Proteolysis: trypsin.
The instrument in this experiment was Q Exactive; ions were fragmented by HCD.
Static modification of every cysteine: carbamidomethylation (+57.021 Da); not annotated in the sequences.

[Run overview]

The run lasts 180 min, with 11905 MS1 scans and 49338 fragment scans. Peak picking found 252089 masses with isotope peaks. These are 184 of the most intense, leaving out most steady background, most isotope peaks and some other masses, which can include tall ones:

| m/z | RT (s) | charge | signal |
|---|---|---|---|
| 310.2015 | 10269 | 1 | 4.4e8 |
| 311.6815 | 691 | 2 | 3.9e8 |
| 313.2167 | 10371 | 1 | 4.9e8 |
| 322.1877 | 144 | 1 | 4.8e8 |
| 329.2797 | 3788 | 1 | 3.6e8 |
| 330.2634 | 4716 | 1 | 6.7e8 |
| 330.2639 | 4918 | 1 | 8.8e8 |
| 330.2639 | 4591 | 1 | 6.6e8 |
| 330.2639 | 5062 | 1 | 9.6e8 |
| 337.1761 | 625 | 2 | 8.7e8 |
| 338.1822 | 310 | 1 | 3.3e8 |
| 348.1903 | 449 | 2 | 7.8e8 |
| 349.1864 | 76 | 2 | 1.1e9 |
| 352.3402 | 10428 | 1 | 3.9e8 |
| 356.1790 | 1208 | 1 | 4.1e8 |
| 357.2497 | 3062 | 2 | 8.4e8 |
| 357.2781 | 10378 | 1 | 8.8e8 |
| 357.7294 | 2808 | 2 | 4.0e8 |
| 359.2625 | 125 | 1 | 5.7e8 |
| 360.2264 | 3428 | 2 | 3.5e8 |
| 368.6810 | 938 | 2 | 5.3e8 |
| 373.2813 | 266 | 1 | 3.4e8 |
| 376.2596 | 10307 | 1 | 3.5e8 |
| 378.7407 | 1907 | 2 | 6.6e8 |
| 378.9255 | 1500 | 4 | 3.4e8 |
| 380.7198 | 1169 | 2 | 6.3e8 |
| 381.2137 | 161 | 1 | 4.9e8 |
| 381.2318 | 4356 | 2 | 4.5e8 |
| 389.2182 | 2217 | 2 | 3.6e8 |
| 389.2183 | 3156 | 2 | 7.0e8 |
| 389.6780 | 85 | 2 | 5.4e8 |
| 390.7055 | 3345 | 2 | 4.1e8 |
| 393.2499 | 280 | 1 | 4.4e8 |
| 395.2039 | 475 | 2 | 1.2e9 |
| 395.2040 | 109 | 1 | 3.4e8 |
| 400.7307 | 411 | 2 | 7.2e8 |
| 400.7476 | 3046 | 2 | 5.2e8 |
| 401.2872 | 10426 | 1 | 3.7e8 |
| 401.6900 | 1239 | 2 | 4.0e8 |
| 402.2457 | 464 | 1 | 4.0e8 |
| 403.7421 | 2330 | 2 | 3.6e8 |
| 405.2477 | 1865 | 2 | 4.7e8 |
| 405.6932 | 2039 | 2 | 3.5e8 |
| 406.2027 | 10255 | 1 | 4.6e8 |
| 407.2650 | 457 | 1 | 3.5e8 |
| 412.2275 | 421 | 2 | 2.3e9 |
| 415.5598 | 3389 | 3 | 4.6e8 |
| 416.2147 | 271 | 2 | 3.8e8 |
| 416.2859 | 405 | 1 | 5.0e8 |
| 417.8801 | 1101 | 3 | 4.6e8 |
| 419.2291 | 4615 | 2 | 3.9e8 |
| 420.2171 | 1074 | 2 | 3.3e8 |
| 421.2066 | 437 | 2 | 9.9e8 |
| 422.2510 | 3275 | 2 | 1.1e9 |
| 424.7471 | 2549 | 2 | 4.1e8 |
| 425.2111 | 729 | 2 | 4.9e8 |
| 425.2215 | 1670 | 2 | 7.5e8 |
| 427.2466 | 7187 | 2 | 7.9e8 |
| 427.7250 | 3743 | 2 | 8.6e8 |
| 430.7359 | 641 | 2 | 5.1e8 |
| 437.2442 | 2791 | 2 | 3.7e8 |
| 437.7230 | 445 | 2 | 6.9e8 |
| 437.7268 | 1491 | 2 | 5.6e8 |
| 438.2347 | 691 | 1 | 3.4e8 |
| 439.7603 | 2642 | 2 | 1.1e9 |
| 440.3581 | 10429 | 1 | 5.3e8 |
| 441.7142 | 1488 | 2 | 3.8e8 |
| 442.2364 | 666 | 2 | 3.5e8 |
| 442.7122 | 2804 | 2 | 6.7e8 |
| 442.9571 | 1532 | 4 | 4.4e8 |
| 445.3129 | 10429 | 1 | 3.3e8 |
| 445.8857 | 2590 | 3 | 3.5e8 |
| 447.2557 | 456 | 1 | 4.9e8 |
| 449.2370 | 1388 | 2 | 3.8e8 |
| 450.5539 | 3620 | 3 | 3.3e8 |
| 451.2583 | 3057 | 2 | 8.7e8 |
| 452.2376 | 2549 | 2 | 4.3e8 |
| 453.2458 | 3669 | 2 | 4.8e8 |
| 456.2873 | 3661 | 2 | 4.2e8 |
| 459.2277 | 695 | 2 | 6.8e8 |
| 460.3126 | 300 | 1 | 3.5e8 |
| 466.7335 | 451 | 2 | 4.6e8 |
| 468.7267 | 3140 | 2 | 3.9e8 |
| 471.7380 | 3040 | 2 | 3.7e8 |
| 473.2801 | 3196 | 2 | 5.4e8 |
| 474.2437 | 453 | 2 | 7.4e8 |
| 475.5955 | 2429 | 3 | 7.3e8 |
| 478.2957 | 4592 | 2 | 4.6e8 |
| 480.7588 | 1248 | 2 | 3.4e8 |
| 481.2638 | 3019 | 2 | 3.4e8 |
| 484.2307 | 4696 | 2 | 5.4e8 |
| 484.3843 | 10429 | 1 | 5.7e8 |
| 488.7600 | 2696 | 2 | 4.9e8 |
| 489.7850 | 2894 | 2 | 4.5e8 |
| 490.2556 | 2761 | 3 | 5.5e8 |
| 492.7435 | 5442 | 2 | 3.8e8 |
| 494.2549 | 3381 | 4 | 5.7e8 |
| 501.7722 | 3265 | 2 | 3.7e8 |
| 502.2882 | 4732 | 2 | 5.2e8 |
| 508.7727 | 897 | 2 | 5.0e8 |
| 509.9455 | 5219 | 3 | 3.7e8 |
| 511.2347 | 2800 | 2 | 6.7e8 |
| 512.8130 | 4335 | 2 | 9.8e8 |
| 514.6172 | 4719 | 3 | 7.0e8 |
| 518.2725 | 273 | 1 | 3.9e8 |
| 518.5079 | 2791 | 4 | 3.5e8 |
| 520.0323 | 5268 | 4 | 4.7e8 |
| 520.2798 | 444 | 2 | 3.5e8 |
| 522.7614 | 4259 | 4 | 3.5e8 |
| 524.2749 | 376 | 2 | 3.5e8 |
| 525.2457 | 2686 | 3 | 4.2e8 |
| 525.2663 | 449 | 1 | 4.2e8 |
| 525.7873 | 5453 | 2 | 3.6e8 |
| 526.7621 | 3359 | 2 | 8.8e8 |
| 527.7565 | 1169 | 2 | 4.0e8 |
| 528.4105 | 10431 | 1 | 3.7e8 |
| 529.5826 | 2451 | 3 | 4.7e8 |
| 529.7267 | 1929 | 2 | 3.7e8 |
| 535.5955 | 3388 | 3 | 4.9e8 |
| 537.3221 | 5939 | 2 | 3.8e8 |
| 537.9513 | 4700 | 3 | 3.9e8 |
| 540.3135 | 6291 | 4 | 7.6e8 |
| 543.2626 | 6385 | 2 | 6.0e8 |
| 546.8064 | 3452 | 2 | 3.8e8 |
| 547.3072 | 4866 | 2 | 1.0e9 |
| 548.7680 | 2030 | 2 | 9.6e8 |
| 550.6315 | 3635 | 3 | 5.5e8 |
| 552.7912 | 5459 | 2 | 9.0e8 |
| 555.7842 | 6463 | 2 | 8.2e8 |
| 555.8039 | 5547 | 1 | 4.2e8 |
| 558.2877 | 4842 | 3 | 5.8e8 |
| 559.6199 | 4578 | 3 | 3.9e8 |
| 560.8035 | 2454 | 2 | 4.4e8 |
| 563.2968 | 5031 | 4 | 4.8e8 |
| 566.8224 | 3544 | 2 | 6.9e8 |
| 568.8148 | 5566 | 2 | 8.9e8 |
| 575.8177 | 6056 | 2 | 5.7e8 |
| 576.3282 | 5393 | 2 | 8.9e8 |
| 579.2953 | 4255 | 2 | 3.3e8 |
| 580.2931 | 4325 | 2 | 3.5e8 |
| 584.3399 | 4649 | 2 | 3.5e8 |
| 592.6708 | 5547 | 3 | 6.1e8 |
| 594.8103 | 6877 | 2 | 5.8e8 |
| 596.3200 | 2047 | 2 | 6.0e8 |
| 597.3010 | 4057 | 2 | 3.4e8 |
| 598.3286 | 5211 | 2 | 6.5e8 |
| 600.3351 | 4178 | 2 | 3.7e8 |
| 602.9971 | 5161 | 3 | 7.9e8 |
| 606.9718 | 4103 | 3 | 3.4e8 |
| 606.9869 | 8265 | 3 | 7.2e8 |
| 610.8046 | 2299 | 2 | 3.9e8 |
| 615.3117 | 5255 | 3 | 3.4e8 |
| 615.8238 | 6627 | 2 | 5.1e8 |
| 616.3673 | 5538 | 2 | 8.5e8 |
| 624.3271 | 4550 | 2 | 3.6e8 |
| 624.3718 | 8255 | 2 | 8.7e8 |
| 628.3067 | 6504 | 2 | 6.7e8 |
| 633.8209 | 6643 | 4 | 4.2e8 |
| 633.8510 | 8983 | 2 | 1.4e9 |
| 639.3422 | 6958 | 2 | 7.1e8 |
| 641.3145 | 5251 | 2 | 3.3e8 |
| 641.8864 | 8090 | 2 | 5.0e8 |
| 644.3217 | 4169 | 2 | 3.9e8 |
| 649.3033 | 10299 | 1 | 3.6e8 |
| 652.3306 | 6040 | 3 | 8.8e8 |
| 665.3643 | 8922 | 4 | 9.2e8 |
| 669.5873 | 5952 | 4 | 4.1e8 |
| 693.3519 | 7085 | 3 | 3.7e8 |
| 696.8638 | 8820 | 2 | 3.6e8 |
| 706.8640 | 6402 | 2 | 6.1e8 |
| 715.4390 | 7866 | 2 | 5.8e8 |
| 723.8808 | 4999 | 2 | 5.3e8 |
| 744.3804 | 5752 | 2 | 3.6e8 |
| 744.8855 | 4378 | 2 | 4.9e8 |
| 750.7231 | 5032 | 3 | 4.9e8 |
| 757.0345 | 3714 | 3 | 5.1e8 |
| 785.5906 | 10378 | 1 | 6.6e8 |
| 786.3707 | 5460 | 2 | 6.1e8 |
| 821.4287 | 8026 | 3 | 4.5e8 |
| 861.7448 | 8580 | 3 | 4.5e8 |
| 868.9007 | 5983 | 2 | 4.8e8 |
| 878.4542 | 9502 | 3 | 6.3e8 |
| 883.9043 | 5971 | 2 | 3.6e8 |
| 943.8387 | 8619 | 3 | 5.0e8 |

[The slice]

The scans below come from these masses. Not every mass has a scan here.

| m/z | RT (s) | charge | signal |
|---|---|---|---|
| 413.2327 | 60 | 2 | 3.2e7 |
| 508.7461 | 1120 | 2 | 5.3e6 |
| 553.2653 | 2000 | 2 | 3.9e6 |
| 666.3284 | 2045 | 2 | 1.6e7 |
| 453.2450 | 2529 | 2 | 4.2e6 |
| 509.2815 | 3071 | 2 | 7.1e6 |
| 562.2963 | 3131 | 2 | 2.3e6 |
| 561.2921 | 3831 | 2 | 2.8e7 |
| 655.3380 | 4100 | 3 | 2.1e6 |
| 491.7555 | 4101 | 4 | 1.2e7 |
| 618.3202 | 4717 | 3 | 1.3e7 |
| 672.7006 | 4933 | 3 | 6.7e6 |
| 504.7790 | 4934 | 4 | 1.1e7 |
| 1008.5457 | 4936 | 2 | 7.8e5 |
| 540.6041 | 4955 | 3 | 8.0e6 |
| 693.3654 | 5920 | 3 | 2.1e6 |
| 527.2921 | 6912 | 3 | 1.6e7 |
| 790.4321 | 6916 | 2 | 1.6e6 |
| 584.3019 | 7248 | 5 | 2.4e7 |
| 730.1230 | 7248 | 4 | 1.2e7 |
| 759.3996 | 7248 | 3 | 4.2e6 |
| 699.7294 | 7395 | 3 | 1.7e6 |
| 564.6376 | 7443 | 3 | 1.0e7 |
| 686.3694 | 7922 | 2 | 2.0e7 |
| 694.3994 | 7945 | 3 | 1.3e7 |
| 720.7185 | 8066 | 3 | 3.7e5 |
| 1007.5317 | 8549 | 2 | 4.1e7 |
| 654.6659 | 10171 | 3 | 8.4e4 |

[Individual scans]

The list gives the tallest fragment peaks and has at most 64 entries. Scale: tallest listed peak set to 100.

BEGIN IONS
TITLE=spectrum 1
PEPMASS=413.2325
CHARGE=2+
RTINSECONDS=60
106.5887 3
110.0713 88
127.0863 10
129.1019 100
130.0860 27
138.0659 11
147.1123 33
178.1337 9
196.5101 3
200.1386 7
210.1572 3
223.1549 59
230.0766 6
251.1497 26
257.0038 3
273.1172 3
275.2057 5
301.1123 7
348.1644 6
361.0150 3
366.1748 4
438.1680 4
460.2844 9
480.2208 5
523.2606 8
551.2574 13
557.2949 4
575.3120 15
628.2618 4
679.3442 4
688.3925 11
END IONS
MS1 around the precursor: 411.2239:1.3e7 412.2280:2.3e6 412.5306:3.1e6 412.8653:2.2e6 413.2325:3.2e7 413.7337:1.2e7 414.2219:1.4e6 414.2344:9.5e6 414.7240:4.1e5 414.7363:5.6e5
Assignment: HENGIKK (prob. 65%) / something else (prob. 35%)
Marked peaks: imm H 110.0713 | y1-H2O 129.1019 | y1-NH3 130.0860 | y1 147.1123 | y4++ 223.1549 | y2 275.2057 | internal ENG 301.1123 | b4 438.1680 | a5 523.2606 | b5 551.2574 | b6 679.3442 | y6 688.3925

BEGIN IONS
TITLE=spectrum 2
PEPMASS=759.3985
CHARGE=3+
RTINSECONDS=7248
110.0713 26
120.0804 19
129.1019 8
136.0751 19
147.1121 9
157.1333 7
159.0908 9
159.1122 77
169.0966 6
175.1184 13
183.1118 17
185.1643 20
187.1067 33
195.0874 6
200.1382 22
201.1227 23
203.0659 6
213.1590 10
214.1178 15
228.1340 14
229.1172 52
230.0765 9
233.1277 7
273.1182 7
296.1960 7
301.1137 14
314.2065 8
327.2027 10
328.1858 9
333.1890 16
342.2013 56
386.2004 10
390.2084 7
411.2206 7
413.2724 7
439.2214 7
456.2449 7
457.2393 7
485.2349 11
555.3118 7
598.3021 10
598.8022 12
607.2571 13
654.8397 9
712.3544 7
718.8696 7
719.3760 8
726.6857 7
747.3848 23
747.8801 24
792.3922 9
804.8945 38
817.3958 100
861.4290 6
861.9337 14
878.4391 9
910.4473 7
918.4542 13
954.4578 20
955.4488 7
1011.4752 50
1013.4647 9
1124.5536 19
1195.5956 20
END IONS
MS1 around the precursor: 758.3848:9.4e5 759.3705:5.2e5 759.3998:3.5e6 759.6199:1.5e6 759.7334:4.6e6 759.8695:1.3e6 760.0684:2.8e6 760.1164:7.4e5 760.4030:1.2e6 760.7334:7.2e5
Assignment: LDIVNLN(deam)GGAIALGHPLGCSGAR (prob. 98%)
Marked peaks: imm H 110.0713 | y1 175.1184 | internal IV-CO 185.1643 | internal GH 195.0874 | internal NL-CO 200.1382 | a2 201.1227 | internal IV 213.1590 | internal VN 214.1178 | internal NL 228.1340 | b2 229.1172 | internal N(deam)GG 230.0765 | internal N(deam)GGA 301.1137 | a3 314.2065 | internal IVN 327.2027 | internal DIV 328.1858 | b3 342.2013 | y4 390.2084 | b5 555.3118 | y12++ 598.3021 | y12++ iso1 598.8022 | y6 607.2571 | y13++ 654.8397 | y15++ 718.8696 | y15++ iso1 719.3760 | y16++ 747.3848 | y16++ iso1 747.8801 | y17++ 804.8945 | y8 817.3958 | y18++ 861.4290 | y19++ 918.4542 | y9 954.4578 | y10 1011.4752 | y11 1124.5536 | y12 1195.5956

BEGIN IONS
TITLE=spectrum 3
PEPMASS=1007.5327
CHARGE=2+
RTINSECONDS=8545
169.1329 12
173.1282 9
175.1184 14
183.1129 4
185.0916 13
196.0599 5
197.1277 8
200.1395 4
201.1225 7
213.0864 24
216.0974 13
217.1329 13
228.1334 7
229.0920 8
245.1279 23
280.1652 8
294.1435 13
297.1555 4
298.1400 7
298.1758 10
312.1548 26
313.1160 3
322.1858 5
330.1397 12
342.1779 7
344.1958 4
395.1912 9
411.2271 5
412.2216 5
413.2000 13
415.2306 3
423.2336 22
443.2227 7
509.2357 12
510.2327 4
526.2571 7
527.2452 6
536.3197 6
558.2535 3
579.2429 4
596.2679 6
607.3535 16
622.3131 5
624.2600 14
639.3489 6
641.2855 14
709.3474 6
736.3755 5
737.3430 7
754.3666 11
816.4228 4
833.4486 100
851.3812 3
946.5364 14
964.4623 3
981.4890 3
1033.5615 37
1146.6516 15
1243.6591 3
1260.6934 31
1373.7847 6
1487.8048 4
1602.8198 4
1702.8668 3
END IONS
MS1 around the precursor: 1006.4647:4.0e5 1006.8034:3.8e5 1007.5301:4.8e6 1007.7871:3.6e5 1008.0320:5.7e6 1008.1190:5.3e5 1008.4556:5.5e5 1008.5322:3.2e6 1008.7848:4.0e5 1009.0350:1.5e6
Assignment: DPVTNNINLSIPEAITFR (prob. 99%)
Marked peaks: internal PV-CO 169.1329 | internal VT-CO 173.1282 | y1 175.1184 | internal VT-H2O 183.1129 | a2 185.0916 | internal PV 197.1277 | internal NI-CO 200.1395 | internal VT 201.1225 | b2 213.0864 | internal TN 216.0974 | internal NI 228.1334 | internal NN 229.0920 | internal PVT-H2O 280.1652 | b3-H2O 294.1435 | internal PEA 298.1400 | internal PVT 298.1758 | b3 312.1548 | y2 322.1858 | internal TNN 330.1397 | internal NNI 342.1779 | b4-H2O 395.1912 | b4 413.2000 | y3 423.2336 | internal TNNI 443.2227 | b5-H2O 509.2357 | internal PVTNN 526.2571 | b5 527.2452 | y4 536.3197 | y5 607.3535 | b6-NH3 624.2600 | b6 641.2855 | b7-NH3 737.3430 | b7 754.3666 | y7-NH3 816.4228 | y7 833.4486 | b8-NH3 851.3812 | y8 946.5364 | b9-NH3 964.4623 | b9 981.4890 | y9 1033.5615 | y10 1146.6516 | y11-NH3 1243.6591 | y11 1260.6934 | y12 1373.7847 | y13 1487.8048

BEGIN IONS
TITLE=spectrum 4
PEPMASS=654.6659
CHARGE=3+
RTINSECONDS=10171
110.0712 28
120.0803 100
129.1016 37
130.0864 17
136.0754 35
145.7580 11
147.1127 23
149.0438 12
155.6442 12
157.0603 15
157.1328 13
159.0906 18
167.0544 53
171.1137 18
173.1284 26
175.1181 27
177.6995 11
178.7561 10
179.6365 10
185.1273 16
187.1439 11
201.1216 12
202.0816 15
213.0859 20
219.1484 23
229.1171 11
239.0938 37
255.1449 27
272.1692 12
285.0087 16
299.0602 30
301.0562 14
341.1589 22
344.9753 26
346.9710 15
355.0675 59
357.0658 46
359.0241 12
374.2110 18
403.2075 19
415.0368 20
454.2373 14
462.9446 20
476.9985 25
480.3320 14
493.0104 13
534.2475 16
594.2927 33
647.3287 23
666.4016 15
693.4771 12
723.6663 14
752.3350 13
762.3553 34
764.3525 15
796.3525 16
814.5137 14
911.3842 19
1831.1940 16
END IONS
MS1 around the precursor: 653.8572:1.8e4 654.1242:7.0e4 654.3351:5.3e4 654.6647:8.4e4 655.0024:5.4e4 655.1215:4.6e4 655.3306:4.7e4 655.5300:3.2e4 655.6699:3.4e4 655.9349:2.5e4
Assignment: IADTNPDLIFVDIMMPR as its M+1 isotope (prob. 85%) / IADTN(deam)PDLIFVDIMMPR (prob. 5%)
A deamidated peptide is hard to tell from a heavier isotope of the unmodified one.
Marked peaks, assuming the first: imm F 120.0803 | a2 157.1328 | y1 175.1181 | b2 185.1273 | y2-NH3 255.1449 | y2 272.1692 | y3 403.2075 | y4 534.2475 | y5 647.3287 | y6 762.3553

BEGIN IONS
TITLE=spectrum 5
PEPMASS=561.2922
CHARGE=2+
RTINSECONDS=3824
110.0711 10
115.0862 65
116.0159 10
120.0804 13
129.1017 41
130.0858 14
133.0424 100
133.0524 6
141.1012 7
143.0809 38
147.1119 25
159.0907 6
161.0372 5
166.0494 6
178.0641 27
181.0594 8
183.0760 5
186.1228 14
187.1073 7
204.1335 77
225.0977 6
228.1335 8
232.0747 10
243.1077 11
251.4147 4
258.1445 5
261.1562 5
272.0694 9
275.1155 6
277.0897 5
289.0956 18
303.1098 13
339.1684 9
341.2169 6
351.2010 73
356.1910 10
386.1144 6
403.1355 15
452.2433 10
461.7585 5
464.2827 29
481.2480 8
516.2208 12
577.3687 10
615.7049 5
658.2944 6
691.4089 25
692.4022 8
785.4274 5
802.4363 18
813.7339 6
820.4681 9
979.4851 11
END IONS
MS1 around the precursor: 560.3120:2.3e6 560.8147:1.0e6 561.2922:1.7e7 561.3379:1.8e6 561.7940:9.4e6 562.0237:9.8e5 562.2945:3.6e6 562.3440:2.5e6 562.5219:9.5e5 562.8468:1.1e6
Assignment: AACQNLLFGK (prob. 99%)
Marked peaks: a2 115.0862 | imm F 120.0804 | y1-H2O 129.1017 | y1-NH3 130.0858 | imm C(cam) 133.0424 | b2 143.0809 | y1 147.1119 | y2-H2O 186.1228 | y2-NH3 187.1073 | y2 204.1335 | internal NL 228.1335 | internal AC 232.0747 | internal QN 243.1077 | internal LF 261.1562 | a3 275.1155 | internal CQ 289.0956 | b3 303.1098 | internal NLL 341.2169 | y3 351.2010 | internal QNL 356.1910 | internal CQN 403.1355 | y4 464.2827 | internal CQNL 516.2208 | y5 577.3687 | b6 658.2944 | y6 691.4089 | y7-NH3 802.4363

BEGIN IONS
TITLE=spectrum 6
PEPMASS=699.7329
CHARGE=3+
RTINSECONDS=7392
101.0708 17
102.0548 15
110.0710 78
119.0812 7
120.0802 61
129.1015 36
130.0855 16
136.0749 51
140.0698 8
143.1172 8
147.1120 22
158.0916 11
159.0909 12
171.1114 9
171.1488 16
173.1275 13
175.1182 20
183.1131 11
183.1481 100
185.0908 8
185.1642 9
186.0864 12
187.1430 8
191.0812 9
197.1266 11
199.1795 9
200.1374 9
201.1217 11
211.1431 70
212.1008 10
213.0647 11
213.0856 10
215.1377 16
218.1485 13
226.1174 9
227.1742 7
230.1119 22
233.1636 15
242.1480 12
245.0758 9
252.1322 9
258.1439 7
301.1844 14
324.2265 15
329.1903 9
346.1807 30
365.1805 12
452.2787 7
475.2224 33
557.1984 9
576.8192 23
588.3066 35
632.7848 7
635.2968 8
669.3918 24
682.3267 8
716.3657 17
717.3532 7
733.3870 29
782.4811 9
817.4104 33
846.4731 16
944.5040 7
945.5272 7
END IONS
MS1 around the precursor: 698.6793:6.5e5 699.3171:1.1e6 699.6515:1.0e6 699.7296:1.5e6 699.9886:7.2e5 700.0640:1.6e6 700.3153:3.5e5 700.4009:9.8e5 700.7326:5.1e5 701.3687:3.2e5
Assignment: PLLQSVLTYHVLPATVM(ox)AK (prob. 95%)
Marked peaks: imm Q 101.0708 | imm H 110.0710 | y1-H2O 129.1015 | y1-NH3 130.0855 | imm Y 136.0749 | y1 147.1120 | a2 183.1481 | internal LT-CO 187.1430 | internal LT-H2O 197.1266 | internal LL-CO 199.1795 | y2-H2O 200.1374 | y2-NH3 201.1217 | b2 211.1431 | internal LT 215.1377 | y2 218.1485 | internal LL 227.1742 | internal LQ 242.1480 | y3-CH4SO 301.1844 | b3 324.2265 | y3 365.1805 | b4 452.2787 | b10++ 576.8192 | y7-CH4SO 669.3918 | y7-NH3 716.3657 | y7 733.3870 | y8 846.4731 | y9 945.5272

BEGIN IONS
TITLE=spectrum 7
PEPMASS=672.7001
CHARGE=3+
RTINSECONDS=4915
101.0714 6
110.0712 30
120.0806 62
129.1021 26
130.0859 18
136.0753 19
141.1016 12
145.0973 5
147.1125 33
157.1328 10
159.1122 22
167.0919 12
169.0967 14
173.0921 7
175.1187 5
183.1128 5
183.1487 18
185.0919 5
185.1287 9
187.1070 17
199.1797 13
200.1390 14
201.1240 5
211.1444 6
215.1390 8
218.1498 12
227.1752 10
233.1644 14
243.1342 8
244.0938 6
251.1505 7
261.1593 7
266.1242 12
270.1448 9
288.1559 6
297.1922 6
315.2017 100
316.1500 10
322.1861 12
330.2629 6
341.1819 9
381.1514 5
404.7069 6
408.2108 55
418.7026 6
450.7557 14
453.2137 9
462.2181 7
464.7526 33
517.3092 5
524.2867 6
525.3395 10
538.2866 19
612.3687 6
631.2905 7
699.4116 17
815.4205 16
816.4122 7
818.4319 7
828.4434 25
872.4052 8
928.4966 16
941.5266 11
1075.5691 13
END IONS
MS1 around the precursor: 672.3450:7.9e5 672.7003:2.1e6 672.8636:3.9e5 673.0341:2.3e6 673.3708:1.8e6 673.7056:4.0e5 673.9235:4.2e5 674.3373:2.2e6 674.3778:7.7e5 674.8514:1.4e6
Assignment: IAHLHQDLFIESSPIPAK (prob. 99%)
Marked peaks: imm Q 101.0714 | imm H 110.0712 | imm F 120.0806 | y1-H2O 129.1021 | y1-NH3 130.0859 | internal PA-CO 141.1016 | y1 147.1125 | a2 157.1328 | internal PA 169.0967 | internal PI-CO 183.1487 | internal SP 185.0919 | b2 185.1287 | y2-H2O 200.1390 | y2-NH3 201.1240 | internal PI 211.1444 | internal IE-CO 215.1390 | y2 218.1498 | internal LF-CO 233.1644 | internal IE 243.1342 | internal QD 244.0938 | internal HL 251.1505 | internal LF 261.1593 | internal HQ 266.1242 | y3-H2O 297.1922 | y3 315.2017 | b3 322.1861 | internal HQD 381.1514 | b7++ 408.2108 | b8++ 464.7526 | y5 525.3395 | b9++ 538.2866 | y6 612.3687 | b7 815.4205 | y8 828.4434 | b8 928.4966 | y9 941.5266 | b9 1075.5691

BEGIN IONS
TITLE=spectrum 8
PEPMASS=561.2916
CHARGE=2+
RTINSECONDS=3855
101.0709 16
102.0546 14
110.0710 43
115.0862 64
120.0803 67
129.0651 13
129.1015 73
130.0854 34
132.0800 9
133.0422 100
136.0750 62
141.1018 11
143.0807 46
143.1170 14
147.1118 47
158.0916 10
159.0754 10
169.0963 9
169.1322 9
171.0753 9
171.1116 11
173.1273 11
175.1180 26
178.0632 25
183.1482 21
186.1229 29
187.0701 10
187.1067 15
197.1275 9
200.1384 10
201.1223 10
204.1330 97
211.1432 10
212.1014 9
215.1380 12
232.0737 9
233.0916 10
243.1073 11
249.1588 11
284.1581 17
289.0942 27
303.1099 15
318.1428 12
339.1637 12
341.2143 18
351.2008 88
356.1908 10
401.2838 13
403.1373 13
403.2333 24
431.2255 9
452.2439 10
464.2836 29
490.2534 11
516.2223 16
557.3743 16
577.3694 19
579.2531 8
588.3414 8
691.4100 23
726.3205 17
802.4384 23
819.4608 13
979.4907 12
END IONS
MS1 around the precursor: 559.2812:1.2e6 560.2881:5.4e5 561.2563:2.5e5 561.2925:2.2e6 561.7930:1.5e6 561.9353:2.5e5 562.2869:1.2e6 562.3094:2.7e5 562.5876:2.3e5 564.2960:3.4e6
Same precursor as scan 5. Shared peaks include that scan's b2, b3, y1, y2, y3, y4, y5 and y6.
Assignment: AACQNLLFGK (prob. 99%)
Marked peaks: imm Q 101.0709 | a2 115.0862 | imm F 120.0803 | y1-H2O 129.1015 | y1-NH3 130.0854 | imm C(cam) 133.0422 | b2 143.0807 | y1 147.1118 | y2-H2O 186.1229 | y2-NH3 187.1067 | y2 204.1330 | internal AC 232.0737 | internal QN 243.1073 | internal CQ 289.0942 | b3 303.1099 | internal NLL 341.2143 | y3 351.2008 | internal QNL 356.1908 | internal CQN 403.1373 | y4 464.2836 | y8++ 490.2534 | internal CQNL 516.2223 | y5 577.3694 | y6 691.4100 | y7-NH3 802.4384 | y7 819.4608 | y8 979.4907

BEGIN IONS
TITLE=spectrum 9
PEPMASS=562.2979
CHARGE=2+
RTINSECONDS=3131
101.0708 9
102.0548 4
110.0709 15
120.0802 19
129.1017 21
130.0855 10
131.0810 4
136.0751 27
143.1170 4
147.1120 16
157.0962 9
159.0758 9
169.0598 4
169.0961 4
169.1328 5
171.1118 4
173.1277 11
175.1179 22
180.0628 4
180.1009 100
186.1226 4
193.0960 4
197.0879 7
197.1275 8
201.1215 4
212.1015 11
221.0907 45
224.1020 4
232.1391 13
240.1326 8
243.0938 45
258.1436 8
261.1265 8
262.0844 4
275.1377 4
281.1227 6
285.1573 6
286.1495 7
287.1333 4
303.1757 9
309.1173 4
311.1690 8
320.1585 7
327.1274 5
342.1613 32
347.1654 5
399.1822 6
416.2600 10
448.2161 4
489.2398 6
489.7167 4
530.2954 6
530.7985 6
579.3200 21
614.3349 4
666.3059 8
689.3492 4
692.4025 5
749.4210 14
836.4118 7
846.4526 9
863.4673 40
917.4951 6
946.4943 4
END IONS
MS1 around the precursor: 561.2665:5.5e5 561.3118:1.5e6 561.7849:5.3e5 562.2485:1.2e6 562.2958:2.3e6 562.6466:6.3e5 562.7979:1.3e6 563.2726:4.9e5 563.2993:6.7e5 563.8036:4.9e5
Assignment: LM(ox)NGLYIQR (prob. 99%)
Marked peaks: imm Q 101.0708 | imm Y 136.0751 | y1 175.1179 | b2-CH4SO 197.1275 | b2 261.1265 | y2-NH3 286.1495 | y2 303.1757 | b3-CH4SO 311.1690 | y3 416.2600 | internal NGLY 448.2161 | parent-CH4SO++ 530.2954 | parent-CH4SO++ iso1 530.7985 | y4 579.3200 | y5 692.4025 | y6 749.4210 | y7-NH3 846.4526 | y7 863.4673

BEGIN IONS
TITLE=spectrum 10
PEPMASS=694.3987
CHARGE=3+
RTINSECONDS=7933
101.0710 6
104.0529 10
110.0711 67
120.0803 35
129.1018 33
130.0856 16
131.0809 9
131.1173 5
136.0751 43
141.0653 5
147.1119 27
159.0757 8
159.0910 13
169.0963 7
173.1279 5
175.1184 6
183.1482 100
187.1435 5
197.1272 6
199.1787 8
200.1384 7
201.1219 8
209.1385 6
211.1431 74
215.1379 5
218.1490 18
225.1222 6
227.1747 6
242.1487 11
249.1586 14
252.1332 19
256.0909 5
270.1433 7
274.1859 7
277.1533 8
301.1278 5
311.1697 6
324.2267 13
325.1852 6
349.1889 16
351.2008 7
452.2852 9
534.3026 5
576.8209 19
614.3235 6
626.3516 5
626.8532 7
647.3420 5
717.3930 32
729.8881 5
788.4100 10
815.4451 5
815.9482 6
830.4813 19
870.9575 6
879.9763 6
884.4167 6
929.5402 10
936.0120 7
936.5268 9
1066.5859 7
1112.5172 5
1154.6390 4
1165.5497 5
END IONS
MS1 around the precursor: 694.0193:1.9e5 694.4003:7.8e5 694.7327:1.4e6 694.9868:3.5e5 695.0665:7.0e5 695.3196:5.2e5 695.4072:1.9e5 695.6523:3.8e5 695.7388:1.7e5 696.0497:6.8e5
Compared with scan 6, the neutral mass is about 16.00 Da lighter. The peaks in common include scan 6's b2, b3, b4, b10++, y1 and y2. Moved by the same mass: scan 6's y7 to 717.3930, y8 to 830.4813, y9 to 929.5402.
Assignment: PLLQSVLTYHVLPATVMAK (prob. 99%)
Marked peaks: imm Q 101.0710 | imm M 104.0529 | imm H 110.0711 | y1-H2O 129.1018 | y1-NH3 130.0856 | imm Y 136.0751 | y1 147.1119 | internal PA 169.0963 | a2 183.1482 | internal LT-CO 187.1435 | internal LT-H2O 197.1272 | internal LL-CO 199.1787 | y2-H2O 200.1384 | y2-NH3 201.1219 | b2 211.1431 | internal LT 215.1379 | y2 218.1490 | internal LL 227.1747 | internal LQ 242.1487 | internal PAT-H2O 252.1332 | internal PAT 270.1433 | internal YH 301.1278 | b3 324.2267 | y3 349.1889 | b4 452.2852 | b10++ 576.8209 | b11++ 626.3516 | b11++ iso1 626.8532 | y7 717.3930 | y15++ 815.4451 | y15++ iso1 815.9482 | y8 830.4813 | y9 929.5402

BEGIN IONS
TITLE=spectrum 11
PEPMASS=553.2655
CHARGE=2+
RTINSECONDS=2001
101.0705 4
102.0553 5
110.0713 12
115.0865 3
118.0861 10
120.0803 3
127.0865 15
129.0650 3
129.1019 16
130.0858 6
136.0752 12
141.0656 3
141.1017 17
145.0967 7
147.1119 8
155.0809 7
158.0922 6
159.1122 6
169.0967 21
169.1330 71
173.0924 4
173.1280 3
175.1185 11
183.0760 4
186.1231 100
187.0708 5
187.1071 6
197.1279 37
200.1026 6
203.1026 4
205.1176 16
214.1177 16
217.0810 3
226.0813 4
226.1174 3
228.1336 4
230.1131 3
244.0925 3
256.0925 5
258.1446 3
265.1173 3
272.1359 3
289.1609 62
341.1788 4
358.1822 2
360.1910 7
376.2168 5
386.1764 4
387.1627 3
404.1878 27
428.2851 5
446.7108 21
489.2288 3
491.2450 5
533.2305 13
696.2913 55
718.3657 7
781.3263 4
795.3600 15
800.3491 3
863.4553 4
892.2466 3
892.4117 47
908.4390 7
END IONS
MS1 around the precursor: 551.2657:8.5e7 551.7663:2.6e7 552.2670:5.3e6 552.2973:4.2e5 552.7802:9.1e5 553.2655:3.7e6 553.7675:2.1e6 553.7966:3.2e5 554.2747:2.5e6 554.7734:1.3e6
Assignment: NVPVYEN(deam)GGR (prob. 99%)
Marked peaks: imm E 102.0553 | imm Y 136.0752 | y1-NH3 158.0922 | internal VP-CO 169.1330 | y1 175.1185 | a2 186.1231 | internal VP 197.1279 | b2 214.1177 | y3-NH3 272.1359 | y3 289.1609 | internal PVY 360.1910 | y4-H2O 386.1764 | y4-NH3 387.1627 | y4 404.1878 | y8++ 446.7108 | y5 533.2305 | y6 696.2913 | y7 795.3600 | b7-NH3 800.3491 | y8 892.4117

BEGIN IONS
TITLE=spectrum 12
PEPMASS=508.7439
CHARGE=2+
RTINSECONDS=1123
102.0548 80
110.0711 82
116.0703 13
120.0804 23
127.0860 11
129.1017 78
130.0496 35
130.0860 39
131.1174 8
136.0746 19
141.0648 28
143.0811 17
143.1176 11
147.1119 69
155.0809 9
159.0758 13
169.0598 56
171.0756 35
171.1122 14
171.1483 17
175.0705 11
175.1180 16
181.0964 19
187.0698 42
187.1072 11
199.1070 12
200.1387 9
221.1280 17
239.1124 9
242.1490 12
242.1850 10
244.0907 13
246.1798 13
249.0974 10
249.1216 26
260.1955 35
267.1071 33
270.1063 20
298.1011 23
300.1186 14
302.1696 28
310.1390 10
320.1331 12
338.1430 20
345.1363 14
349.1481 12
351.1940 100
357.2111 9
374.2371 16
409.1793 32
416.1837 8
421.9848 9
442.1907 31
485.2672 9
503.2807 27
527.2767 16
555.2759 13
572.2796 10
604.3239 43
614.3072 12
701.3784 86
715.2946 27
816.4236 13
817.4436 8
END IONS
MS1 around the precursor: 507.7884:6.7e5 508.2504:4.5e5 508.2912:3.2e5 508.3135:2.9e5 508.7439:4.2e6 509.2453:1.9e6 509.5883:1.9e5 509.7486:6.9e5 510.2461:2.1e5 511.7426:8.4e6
Assignment: EGEPTENIK (prob. 90%)
Marked peaks: a1 102.0548 | y1-H2O 129.1017 | y1-NH3 130.0860 | y1 147.1119 | a2 159.0758 | b2-H2O 169.0598 | internal PT-CO 171.1122 | internal PT-H2O 181.0964 | b2 187.0698 | internal PT 199.1070 | y2-H2O 242.1850 | internal EN 244.0907 | y2 260.1955 | b3-H2O 298.1011 | internal TEN 345.1363 | y6++ 351.1940 | y3-NH3 357.2111 | y3 374.2371 | internal PTEN 442.1907 | y4-H2O 485.2672 | y4 503.2807 | internal PTENI 555.2759 | y5 604.3239 | y6 701.3784

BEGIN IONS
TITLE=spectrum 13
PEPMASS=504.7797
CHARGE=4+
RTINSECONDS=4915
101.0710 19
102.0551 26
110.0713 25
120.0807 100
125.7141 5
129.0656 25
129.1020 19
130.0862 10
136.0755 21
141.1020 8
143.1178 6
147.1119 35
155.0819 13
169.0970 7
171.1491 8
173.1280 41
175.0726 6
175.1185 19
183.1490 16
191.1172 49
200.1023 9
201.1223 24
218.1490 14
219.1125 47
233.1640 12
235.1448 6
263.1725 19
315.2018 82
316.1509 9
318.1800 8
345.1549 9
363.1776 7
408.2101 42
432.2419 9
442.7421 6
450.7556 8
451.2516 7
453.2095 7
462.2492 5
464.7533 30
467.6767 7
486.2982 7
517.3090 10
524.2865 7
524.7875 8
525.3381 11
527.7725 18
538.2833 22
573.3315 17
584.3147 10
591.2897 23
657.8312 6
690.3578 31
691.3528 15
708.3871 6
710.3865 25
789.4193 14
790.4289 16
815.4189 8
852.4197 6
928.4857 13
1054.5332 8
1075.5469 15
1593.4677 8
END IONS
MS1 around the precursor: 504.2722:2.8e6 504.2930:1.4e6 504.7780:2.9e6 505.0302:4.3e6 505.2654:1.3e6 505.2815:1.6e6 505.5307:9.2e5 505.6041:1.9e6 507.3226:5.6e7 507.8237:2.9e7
The same neutral mass as scan 7, at another charge and at about the same time. Shared peaks include that scan's b7++, b8, b8++, b9++, y1, y2, y3 and y5.
Assignment: IAHLHQDLFIESSPIPAK (prob. 90%)
Marked peaks: imm Q 101.0710 | imm E 102.0551 | imm H 110.0713 | imm F 120.0807 | y1-H2O 129.1020 | y1-NH3 130.0862 | y1 147.1119 | y2-NH3 201.1223 | y2 218.1490 | y5++ 263.1725 | y3 315.2018 | b7++ 408.2101 | b8++ 464.7533 | y5 525.3381 | b9++ 538.2833 | b7 815.4189 | b8 928.4857

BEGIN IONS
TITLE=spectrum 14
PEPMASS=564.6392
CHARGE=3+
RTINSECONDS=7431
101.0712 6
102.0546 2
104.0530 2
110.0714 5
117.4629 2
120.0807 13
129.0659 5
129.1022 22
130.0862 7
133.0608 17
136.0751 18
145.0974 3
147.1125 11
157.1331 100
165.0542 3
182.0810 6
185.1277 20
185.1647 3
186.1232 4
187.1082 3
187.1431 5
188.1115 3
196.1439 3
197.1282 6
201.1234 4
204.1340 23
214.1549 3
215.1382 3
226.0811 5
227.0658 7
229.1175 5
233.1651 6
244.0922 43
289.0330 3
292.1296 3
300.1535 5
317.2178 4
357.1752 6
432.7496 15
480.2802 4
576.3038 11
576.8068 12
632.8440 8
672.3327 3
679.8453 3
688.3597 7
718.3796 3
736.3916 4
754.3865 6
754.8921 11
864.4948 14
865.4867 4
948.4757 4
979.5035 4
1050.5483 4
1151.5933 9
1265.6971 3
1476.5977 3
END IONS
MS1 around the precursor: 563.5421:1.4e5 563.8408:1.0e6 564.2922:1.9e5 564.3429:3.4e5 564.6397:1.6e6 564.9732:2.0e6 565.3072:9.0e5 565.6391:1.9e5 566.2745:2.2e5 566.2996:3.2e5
Assignment: AIDQITADIRDYIGK (prob. 99%)
Marked peaks: imm Q 101.0712 | y1-H2O 129.1022 | y1-NH3 130.0862 | imm Y 136.0751 | y1 147.1125 | a2 157.1331 | b2 185.1277 | y2-H2O 186.1232 | y2-NH3 187.1082 | internal IT-CO 187.1431 | internal IT-H2O 197.1282 | internal ID-CO 201.1234 | y2 204.1340 | internal IT 215.1382 | internal ID 229.1175 | internal DQ 244.0922 | b3 300.1535 | y3 317.2178 | internal IDQ 357.1752 | y7++ 432.7496 | y4 480.2802 | y10++ 576.3038 | y10++ iso1 576.8068 | y11++ 632.8440 | y13++ 754.3865 | y13++ iso1 754.8921 | y7 864.4948 | y8 979.5035 | y9 1050.5483 | y10 1151.5933

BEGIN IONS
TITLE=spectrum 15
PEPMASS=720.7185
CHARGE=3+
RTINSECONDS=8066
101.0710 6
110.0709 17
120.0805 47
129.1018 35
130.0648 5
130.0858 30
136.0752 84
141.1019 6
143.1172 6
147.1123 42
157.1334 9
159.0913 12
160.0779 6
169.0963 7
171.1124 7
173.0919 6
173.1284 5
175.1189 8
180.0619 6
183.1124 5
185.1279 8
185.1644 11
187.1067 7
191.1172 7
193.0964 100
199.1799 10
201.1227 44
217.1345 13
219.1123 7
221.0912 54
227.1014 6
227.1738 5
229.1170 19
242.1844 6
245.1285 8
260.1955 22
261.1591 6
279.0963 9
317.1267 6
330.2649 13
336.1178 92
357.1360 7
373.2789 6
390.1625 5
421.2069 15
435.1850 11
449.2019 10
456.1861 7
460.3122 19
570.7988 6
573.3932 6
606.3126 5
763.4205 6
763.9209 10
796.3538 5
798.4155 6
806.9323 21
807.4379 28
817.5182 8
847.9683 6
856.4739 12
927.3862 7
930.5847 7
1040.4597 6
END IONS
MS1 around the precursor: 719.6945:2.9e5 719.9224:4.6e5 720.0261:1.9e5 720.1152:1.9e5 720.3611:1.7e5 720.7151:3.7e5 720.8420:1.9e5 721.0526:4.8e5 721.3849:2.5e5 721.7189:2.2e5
Assignment: GYDIVSGGTENHLMLISLIK (prob. 99%)
Marked peaks: imm H 110.0709 | y1-H2O 129.1018 | y1-NH3 130.0858 | imm Y 136.0752 | y1 147.1123 | internal VS-H2O 169.0963 | internal IS-CO 173.1284 | internal IS-H2O 183.1124 | internal VS 187.1067 | a2 193.0964 | internal LI-CO 199.1799 | internal IS 201.1227 | internal LM-CO 217.1345 | b2 221.0912 | internal LI 227.1738 | internal DI 229.1170 | y2-H2O 242.1844 | internal LM 245.1285 | y2 260.1955 | internal YD 279.0963 | b3 336.1178 | y3 373.2789 | a4 421.2069 | b4 449.2019 | y4 460.3122 | y5 573.3932 | y14++ 763.4205 | y14++ iso1 763.9209 | y15++ 806.9323 | y15++ iso1 807.4379 | y7 817.5182 | y16++ 856.4739

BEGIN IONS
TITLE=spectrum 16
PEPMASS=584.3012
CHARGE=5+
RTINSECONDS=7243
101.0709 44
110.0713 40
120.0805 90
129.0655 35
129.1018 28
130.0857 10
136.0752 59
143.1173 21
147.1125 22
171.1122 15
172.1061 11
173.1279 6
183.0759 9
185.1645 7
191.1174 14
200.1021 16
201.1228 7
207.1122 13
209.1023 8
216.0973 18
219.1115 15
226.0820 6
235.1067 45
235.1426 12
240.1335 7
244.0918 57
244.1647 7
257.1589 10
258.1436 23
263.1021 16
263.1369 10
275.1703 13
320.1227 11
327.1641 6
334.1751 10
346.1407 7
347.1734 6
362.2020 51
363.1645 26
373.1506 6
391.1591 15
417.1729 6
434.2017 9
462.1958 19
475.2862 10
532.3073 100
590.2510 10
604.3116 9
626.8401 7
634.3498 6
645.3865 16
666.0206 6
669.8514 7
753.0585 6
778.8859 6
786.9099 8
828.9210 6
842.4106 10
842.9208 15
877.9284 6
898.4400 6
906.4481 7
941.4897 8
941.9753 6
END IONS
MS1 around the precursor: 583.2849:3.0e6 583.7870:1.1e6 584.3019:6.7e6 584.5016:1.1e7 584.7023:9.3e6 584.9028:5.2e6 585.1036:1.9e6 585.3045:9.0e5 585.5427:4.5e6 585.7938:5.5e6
Assignment: AGDFAQAYVIAHEVGHHVQNQLGISQK (prob. 99%)
Marked peaks: a2 101.0709 | imm H 110.0713 | imm F 120.0805 | b2 129.0655 | y1-H2O 129.1018 | y1-NH3 130.0857 | imm Y 136.0752 | internal LG-CO 143.1173 | y1 147.1125 | internal LG 171.1122 | internal AQ-CO 172.1061 | internal IS-CO 173.1279 | internal FA-CO 191.1174 | internal AQ 200.1021 | internal IS 201.1228 | internal AY-CO 207.1122 | internal AH 209.1023 | a3 216.0973 | internal FA 219.1115 | b3-H2O 226.0820 | internal AY 235.1067 | internal YV-CO 235.1426 | b3 244.0918 | y2-H2O 257.1589 | y2-NH3 258.1436 | internal DF 263.1021 | internal YV 263.1369 | y2 275.1703 | internal GDF 320.1227 | internal AYV 334.1751 | y3 362.2020 | a4 363.1645 | b4-H2O 373.1506 | b4 391.1591 | a5 434.2017 | b5 462.1958 | y4 475.2862 | y5 532.3073 | b6 590.2510 | y16+++ 604.3116 | y6 645.3865 | y20+++ 753.0585 | y15-NH3++ 828.9210 | y17++ 941.4897

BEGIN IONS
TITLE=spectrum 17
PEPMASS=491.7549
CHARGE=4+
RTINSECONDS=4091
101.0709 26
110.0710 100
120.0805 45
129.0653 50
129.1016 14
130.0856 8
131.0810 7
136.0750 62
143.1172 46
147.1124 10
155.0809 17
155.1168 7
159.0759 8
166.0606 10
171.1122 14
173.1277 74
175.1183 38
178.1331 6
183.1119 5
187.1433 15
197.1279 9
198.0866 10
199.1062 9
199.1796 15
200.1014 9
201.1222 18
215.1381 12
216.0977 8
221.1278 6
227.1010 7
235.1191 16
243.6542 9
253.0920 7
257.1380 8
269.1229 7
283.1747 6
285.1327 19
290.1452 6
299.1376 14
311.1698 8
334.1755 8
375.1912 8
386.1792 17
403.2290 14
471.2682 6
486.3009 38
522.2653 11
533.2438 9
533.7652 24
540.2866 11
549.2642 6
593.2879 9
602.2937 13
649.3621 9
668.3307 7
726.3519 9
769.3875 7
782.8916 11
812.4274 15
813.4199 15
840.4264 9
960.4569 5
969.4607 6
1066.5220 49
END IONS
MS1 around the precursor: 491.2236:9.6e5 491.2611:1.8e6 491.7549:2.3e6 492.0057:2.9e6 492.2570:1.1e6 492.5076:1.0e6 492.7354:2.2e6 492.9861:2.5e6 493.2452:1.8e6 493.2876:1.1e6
Assignment: AGASIITFHPEATQHIDR (prob. 99%)
Marked peaks: a2 101.0709 | imm H 110.0710 | imm F 120.0805 | b2 129.0653 | internal AS-CO 131.0810 | internal AS 159.0759 | internal SI-CO 173.1277 | y1 175.1183 | internal SI-H2O 183.1119 | internal IT-CO 187.1433 | internal IT-H2O 197.1279 | internal GAS-H2O 198.0866 | internal PE-CO 199.1062 | b3 200.1014 | internal SI 201.1222 | internal IT 215.1381 | internal GAS 216.0977 | internal PE 227.1010 | internal HP 235.1191 | y6+++ 257.1380 | b4-H2O 269.1229 | internal FH 285.1327 | y2 290.1452 | internal TFH 386.1792 | y3 403.2290 | y13+++ 522.2653 | y9++ 533.7652 | y4 540.2866 | y10-H2O++ 593.2879 | y10++ 602.2937 | y12++ 726.3519 | y6 769.3875 | y13++ 782.8916 | y7 840.4264 | y8 969.4607 | y9 1066.5220

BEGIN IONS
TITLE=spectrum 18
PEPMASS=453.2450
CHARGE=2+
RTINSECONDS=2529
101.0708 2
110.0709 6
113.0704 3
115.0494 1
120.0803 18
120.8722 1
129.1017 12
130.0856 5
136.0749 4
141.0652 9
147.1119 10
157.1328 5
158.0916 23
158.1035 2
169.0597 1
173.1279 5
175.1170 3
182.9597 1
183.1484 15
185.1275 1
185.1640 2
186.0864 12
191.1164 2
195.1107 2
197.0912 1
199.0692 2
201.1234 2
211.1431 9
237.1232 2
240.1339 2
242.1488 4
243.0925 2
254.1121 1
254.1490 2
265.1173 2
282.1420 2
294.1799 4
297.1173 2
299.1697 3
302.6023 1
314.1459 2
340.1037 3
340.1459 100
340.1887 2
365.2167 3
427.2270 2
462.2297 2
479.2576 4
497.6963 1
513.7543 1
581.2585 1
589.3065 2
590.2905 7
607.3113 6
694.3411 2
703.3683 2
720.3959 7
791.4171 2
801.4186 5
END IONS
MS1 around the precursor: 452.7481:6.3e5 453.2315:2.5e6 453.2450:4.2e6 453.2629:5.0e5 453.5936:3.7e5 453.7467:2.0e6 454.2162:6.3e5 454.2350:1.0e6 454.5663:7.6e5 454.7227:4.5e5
Assignment: NAIQNAFK (prob. 99%)
Marked peaks: imm Q 101.0708 | imm F 120.0803 | y1-H2O 129.1017 | y1-NH3 130.0856 | y1 147.1119 | a2 158.0916 | b2-NH3 169.0597 | b2 186.0864 | y4++ 240.1339 | b3-NH3 282.1420 | y2 294.1799 | b3 299.1697 | internal QNA 314.1459 | y3 365.2167 | b4 427.2270 | y4-NH3 462.2297 | y4 479.2576 | y5-NH3 590.2905 | y5 607.3113 | y6-NH3 703.3683 | y6 720.3959

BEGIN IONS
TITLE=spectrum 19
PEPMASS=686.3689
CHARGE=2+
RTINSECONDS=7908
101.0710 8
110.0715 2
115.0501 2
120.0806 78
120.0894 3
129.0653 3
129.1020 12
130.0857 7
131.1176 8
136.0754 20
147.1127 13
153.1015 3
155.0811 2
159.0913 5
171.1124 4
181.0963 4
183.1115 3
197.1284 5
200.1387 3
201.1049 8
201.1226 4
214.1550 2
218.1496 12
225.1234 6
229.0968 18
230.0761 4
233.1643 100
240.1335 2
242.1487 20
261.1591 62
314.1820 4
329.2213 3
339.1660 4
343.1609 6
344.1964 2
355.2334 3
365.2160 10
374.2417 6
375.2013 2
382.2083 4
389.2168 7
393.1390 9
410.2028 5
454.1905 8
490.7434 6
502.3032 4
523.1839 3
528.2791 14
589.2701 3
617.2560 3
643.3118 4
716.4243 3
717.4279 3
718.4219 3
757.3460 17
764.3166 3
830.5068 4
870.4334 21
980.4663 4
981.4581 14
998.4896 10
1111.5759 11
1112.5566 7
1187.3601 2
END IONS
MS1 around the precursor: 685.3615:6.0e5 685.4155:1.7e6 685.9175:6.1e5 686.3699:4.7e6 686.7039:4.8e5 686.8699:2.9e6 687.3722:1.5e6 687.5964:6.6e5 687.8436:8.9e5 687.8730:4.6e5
Assignment: LFLQLNDYFAK (prob. 99%)
Marked peaks: imm Q 101.0710 | imm F 120.0806 | y1-H2O 129.1020 | y1-NH3 130.0857 | imm Y 136.0754 | y1 147.1127 | y2-H2O 200.1387 | y2-NH3 201.1226 | internal LQ-CO 214.1550 | y2 218.1496 | internal ND 230.0761 | a2 233.1643 | internal LQ 242.1487 | b2 261.1591 | internal LND 343.1609 | internal LQL 355.2334 | y3 365.2160 | b3 374.2417 | internal FLQ 389.2168 | internal NDY 393.1390 | y8-H2O++ 490.7434 | b4 502.3032 | y4 528.2791 | y5 643.3118 | y6 757.3460 | y7 870.4334 | y8-NH3 981.4581 | y8 998.4896 | y9 1111.5759

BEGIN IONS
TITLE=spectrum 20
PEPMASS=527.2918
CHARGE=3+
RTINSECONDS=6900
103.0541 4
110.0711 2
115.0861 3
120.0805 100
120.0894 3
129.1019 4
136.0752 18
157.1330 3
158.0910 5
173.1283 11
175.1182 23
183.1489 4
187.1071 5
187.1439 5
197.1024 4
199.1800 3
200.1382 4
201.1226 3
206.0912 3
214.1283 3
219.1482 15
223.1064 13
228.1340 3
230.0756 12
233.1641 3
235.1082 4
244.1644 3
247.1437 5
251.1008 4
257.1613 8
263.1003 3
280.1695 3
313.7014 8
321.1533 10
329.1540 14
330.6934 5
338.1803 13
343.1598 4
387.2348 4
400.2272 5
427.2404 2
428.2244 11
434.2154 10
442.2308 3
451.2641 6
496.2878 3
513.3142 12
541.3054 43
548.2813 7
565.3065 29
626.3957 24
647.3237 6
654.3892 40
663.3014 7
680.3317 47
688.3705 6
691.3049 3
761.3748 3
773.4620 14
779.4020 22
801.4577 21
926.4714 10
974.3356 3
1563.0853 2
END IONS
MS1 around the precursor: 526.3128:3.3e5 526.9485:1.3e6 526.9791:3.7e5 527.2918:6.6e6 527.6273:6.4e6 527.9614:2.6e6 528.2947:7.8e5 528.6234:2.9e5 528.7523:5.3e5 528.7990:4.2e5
Assignment: GRDVLLFVDNIYR (prob. 99%)
Marked peaks: imm F 120.0805 | imm Y 136.0752 | y1-NH3 158.0910 | y1 175.1182 | b2-NH3 197.1024 | internal NI-CO 200.1382 | b2 214.1283 | internal FV-CO 219.1482 | internal NI 228.1340 | internal DN 230.0756 | internal FV 247.1437 | y2-NH3 321.1533 | b3 329.1540 | y2 338.1803 | internal DNI 343.1598 | a4 400.2272 | b4 428.2244 | internal VDNI 442.2308 | y3 451.2641 | a5 513.3142 | b5 541.3054 | y4-NH3 548.2813 | y4 565.3065 | a6 626.3957 | b6 654.3892 | y5-NH3 663.3014 | y5 680.3317 | a7 773.4620 | y6 779.4020 | b7 801.4577 | y7 926.4714

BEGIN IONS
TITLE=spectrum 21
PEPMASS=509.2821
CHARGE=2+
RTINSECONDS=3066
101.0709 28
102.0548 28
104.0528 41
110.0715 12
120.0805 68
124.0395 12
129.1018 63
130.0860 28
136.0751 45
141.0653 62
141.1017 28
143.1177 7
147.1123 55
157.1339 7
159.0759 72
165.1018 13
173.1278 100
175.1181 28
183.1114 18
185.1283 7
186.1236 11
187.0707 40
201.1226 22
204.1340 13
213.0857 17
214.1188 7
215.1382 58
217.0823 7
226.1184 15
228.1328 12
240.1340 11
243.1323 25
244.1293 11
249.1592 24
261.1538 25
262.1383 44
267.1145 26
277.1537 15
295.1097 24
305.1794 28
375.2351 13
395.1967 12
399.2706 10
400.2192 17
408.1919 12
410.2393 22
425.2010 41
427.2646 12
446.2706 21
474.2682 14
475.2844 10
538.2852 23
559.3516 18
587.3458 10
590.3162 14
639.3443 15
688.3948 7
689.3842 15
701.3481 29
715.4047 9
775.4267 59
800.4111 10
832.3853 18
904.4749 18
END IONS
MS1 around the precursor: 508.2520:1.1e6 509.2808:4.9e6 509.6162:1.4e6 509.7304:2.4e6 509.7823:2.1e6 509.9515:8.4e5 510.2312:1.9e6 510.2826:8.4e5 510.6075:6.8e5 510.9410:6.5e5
Assignment: IESEIASIR (prob. 50%) / LESEIASIR (prob. 50%)
Leucine and isoleucine cannot be told apart here.
Marked peaks, assuming the first: imm E 102.0548 | y1 175.1181 | a2 215.1382 | b2 243.1323 | y3 375.2351 | y4 446.2706 | y5 559.3516 | y6 688.3948 | y7 775.4267 | y8 904.4749

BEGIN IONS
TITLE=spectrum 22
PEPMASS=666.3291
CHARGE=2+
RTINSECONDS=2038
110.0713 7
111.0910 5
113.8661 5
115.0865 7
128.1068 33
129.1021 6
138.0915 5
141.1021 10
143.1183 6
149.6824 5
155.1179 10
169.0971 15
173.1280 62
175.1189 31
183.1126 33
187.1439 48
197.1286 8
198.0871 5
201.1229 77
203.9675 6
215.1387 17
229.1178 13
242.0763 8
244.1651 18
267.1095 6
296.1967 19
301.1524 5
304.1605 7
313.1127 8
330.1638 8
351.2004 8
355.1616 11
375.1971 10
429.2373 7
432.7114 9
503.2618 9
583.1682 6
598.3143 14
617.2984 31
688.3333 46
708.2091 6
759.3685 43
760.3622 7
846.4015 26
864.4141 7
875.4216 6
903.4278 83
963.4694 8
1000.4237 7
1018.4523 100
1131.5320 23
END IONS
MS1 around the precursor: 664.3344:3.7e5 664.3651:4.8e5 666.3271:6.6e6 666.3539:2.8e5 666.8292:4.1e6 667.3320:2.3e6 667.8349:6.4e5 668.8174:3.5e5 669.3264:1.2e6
Assignment: VTIN(deam)GSAANQAER (prob. 99%)
Marked peaks: a2 173.1280 | y1 175.1189 | b2-H2O 183.1126 | internal TI-CO 187.1439 | internal TI-H2O 197.1286 | b2 201.1229 | internal TI 215.1387 | internal IN(deam) 229.1178 | b3-H2O 296.1967 | y2 304.1605 | internal TIN(deam) 330.1638 | y3 375.1971 | b4 429.2373 | y4 503.2618 | y5 617.2984 | y6 688.3333 | y7 759.3685 | y8 846.4015 | y9 903.4278 | y10 1018.4523 | y11 1131.5320

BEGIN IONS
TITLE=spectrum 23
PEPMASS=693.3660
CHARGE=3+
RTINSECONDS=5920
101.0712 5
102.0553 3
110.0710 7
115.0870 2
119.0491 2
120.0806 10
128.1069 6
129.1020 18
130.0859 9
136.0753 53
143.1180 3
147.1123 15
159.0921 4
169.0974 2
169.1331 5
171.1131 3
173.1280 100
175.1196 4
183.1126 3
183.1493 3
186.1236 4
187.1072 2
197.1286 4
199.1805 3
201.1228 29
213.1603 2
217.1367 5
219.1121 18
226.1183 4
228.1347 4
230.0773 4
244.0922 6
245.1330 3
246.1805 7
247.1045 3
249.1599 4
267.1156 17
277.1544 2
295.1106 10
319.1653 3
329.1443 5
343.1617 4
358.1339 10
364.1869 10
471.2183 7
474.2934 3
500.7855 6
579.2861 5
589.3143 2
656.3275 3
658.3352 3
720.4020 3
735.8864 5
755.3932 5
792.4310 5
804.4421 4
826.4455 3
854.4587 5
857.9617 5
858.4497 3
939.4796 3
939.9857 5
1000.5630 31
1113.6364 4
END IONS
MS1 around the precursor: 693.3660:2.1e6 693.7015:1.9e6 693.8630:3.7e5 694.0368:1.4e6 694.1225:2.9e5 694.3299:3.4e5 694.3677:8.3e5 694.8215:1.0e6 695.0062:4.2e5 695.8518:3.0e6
Assignment: SIYMLNDQLPVSKDEVVK (prob. 99%)
Marked peaks: imm Q 101.0712 | imm E 102.0553 | y1-H2O 129.1020 | y1-NH3 130.0859 | imm Y 136.0753 | y1 147.1123 | internal VS-H2O 169.0974 | internal PV-CO 169.1331 | y3++ 173.1280 | b2-H2O 183.1126 | internal VS 187.1072 | internal PV 197.1286 | b2 201.1228 | internal ML-CO 217.1367 | internal LN 228.1347 | internal ND 230.0773 | internal DQ 244.0922 | internal ML 245.1330 | y2 246.1805 | internal IY-CO 249.1599 | internal YM-CO 267.1156 | internal IY 277.1544 | internal YM 295.1106 | internal LND 343.1617 | internal NDQ 358.1339 | b3 364.1869 | internal LNDQ 471.2183 | y4 474.2934 | y9++ 500.7855 | y5 589.3143 | internal PVSKDE 656.3275 | y13++ 735.8864 | y14++ 792.4310 | y7 804.4421 | y15++ 857.9617 | y16++ 939.4796 | y16++ iso1 939.9857 | y9 1000.5630 | y10 1113.6364

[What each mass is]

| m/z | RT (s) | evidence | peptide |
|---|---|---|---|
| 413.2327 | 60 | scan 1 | HENGIKK (uncertain) |
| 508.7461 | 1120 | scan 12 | EGEPTENIK |
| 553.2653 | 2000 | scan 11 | NVPVYEN(deam)GGR |
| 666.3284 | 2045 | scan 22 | VTIN(deam)GSAANQAER |
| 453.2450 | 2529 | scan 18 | NAIQNAFK |
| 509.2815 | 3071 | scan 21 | IESEIASIR (I or L uncertain) |
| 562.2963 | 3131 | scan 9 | LM(ox)NGLYIQR |
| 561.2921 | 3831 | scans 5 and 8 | AACQNLLFGK |
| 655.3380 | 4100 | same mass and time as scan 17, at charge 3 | AGASIITFHPEATQHIDR |
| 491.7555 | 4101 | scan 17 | AGASIITFHPEATQHIDR |
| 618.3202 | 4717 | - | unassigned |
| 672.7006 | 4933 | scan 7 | IAHLHQDLFIESSPIPAK |
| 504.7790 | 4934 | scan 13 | IAHLHQDLFIESSPIPAK |
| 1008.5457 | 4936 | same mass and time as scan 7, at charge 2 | IAHLHQDLFIESSPIPAK |
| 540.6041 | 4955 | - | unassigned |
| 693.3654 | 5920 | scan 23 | SIYMLNDQLPVSKDEVVK |
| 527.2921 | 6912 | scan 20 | GRDVLLFVDNIYR |
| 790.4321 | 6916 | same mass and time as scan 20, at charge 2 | GRDVLLFVDNIYR |
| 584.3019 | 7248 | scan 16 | AGDFAQAYVIAHEVGHHVQNQLGISQK |
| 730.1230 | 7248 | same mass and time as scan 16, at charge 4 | AGDFAQAYVIAHEVGHHVQNQLGISQK |
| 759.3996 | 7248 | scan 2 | LDIVNLN(deam)GGAIALGHPLGCSGAR |
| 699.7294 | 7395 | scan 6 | PLLQSVLTYHVLPATVM(ox)AK |
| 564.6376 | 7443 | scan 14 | AIDQITADIRDYIGK |
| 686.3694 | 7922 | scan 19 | LFLQLNDYFAK |
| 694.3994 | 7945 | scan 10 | PLLQSVLTYHVLPATVMAK |
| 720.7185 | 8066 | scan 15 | GYDIVSGGTENHLMLISLIK |
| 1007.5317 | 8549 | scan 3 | DPVTNNINLSIPEAITFR |
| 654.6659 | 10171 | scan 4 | IADTNPDLIFVDIMMPR as its M+1 isotope |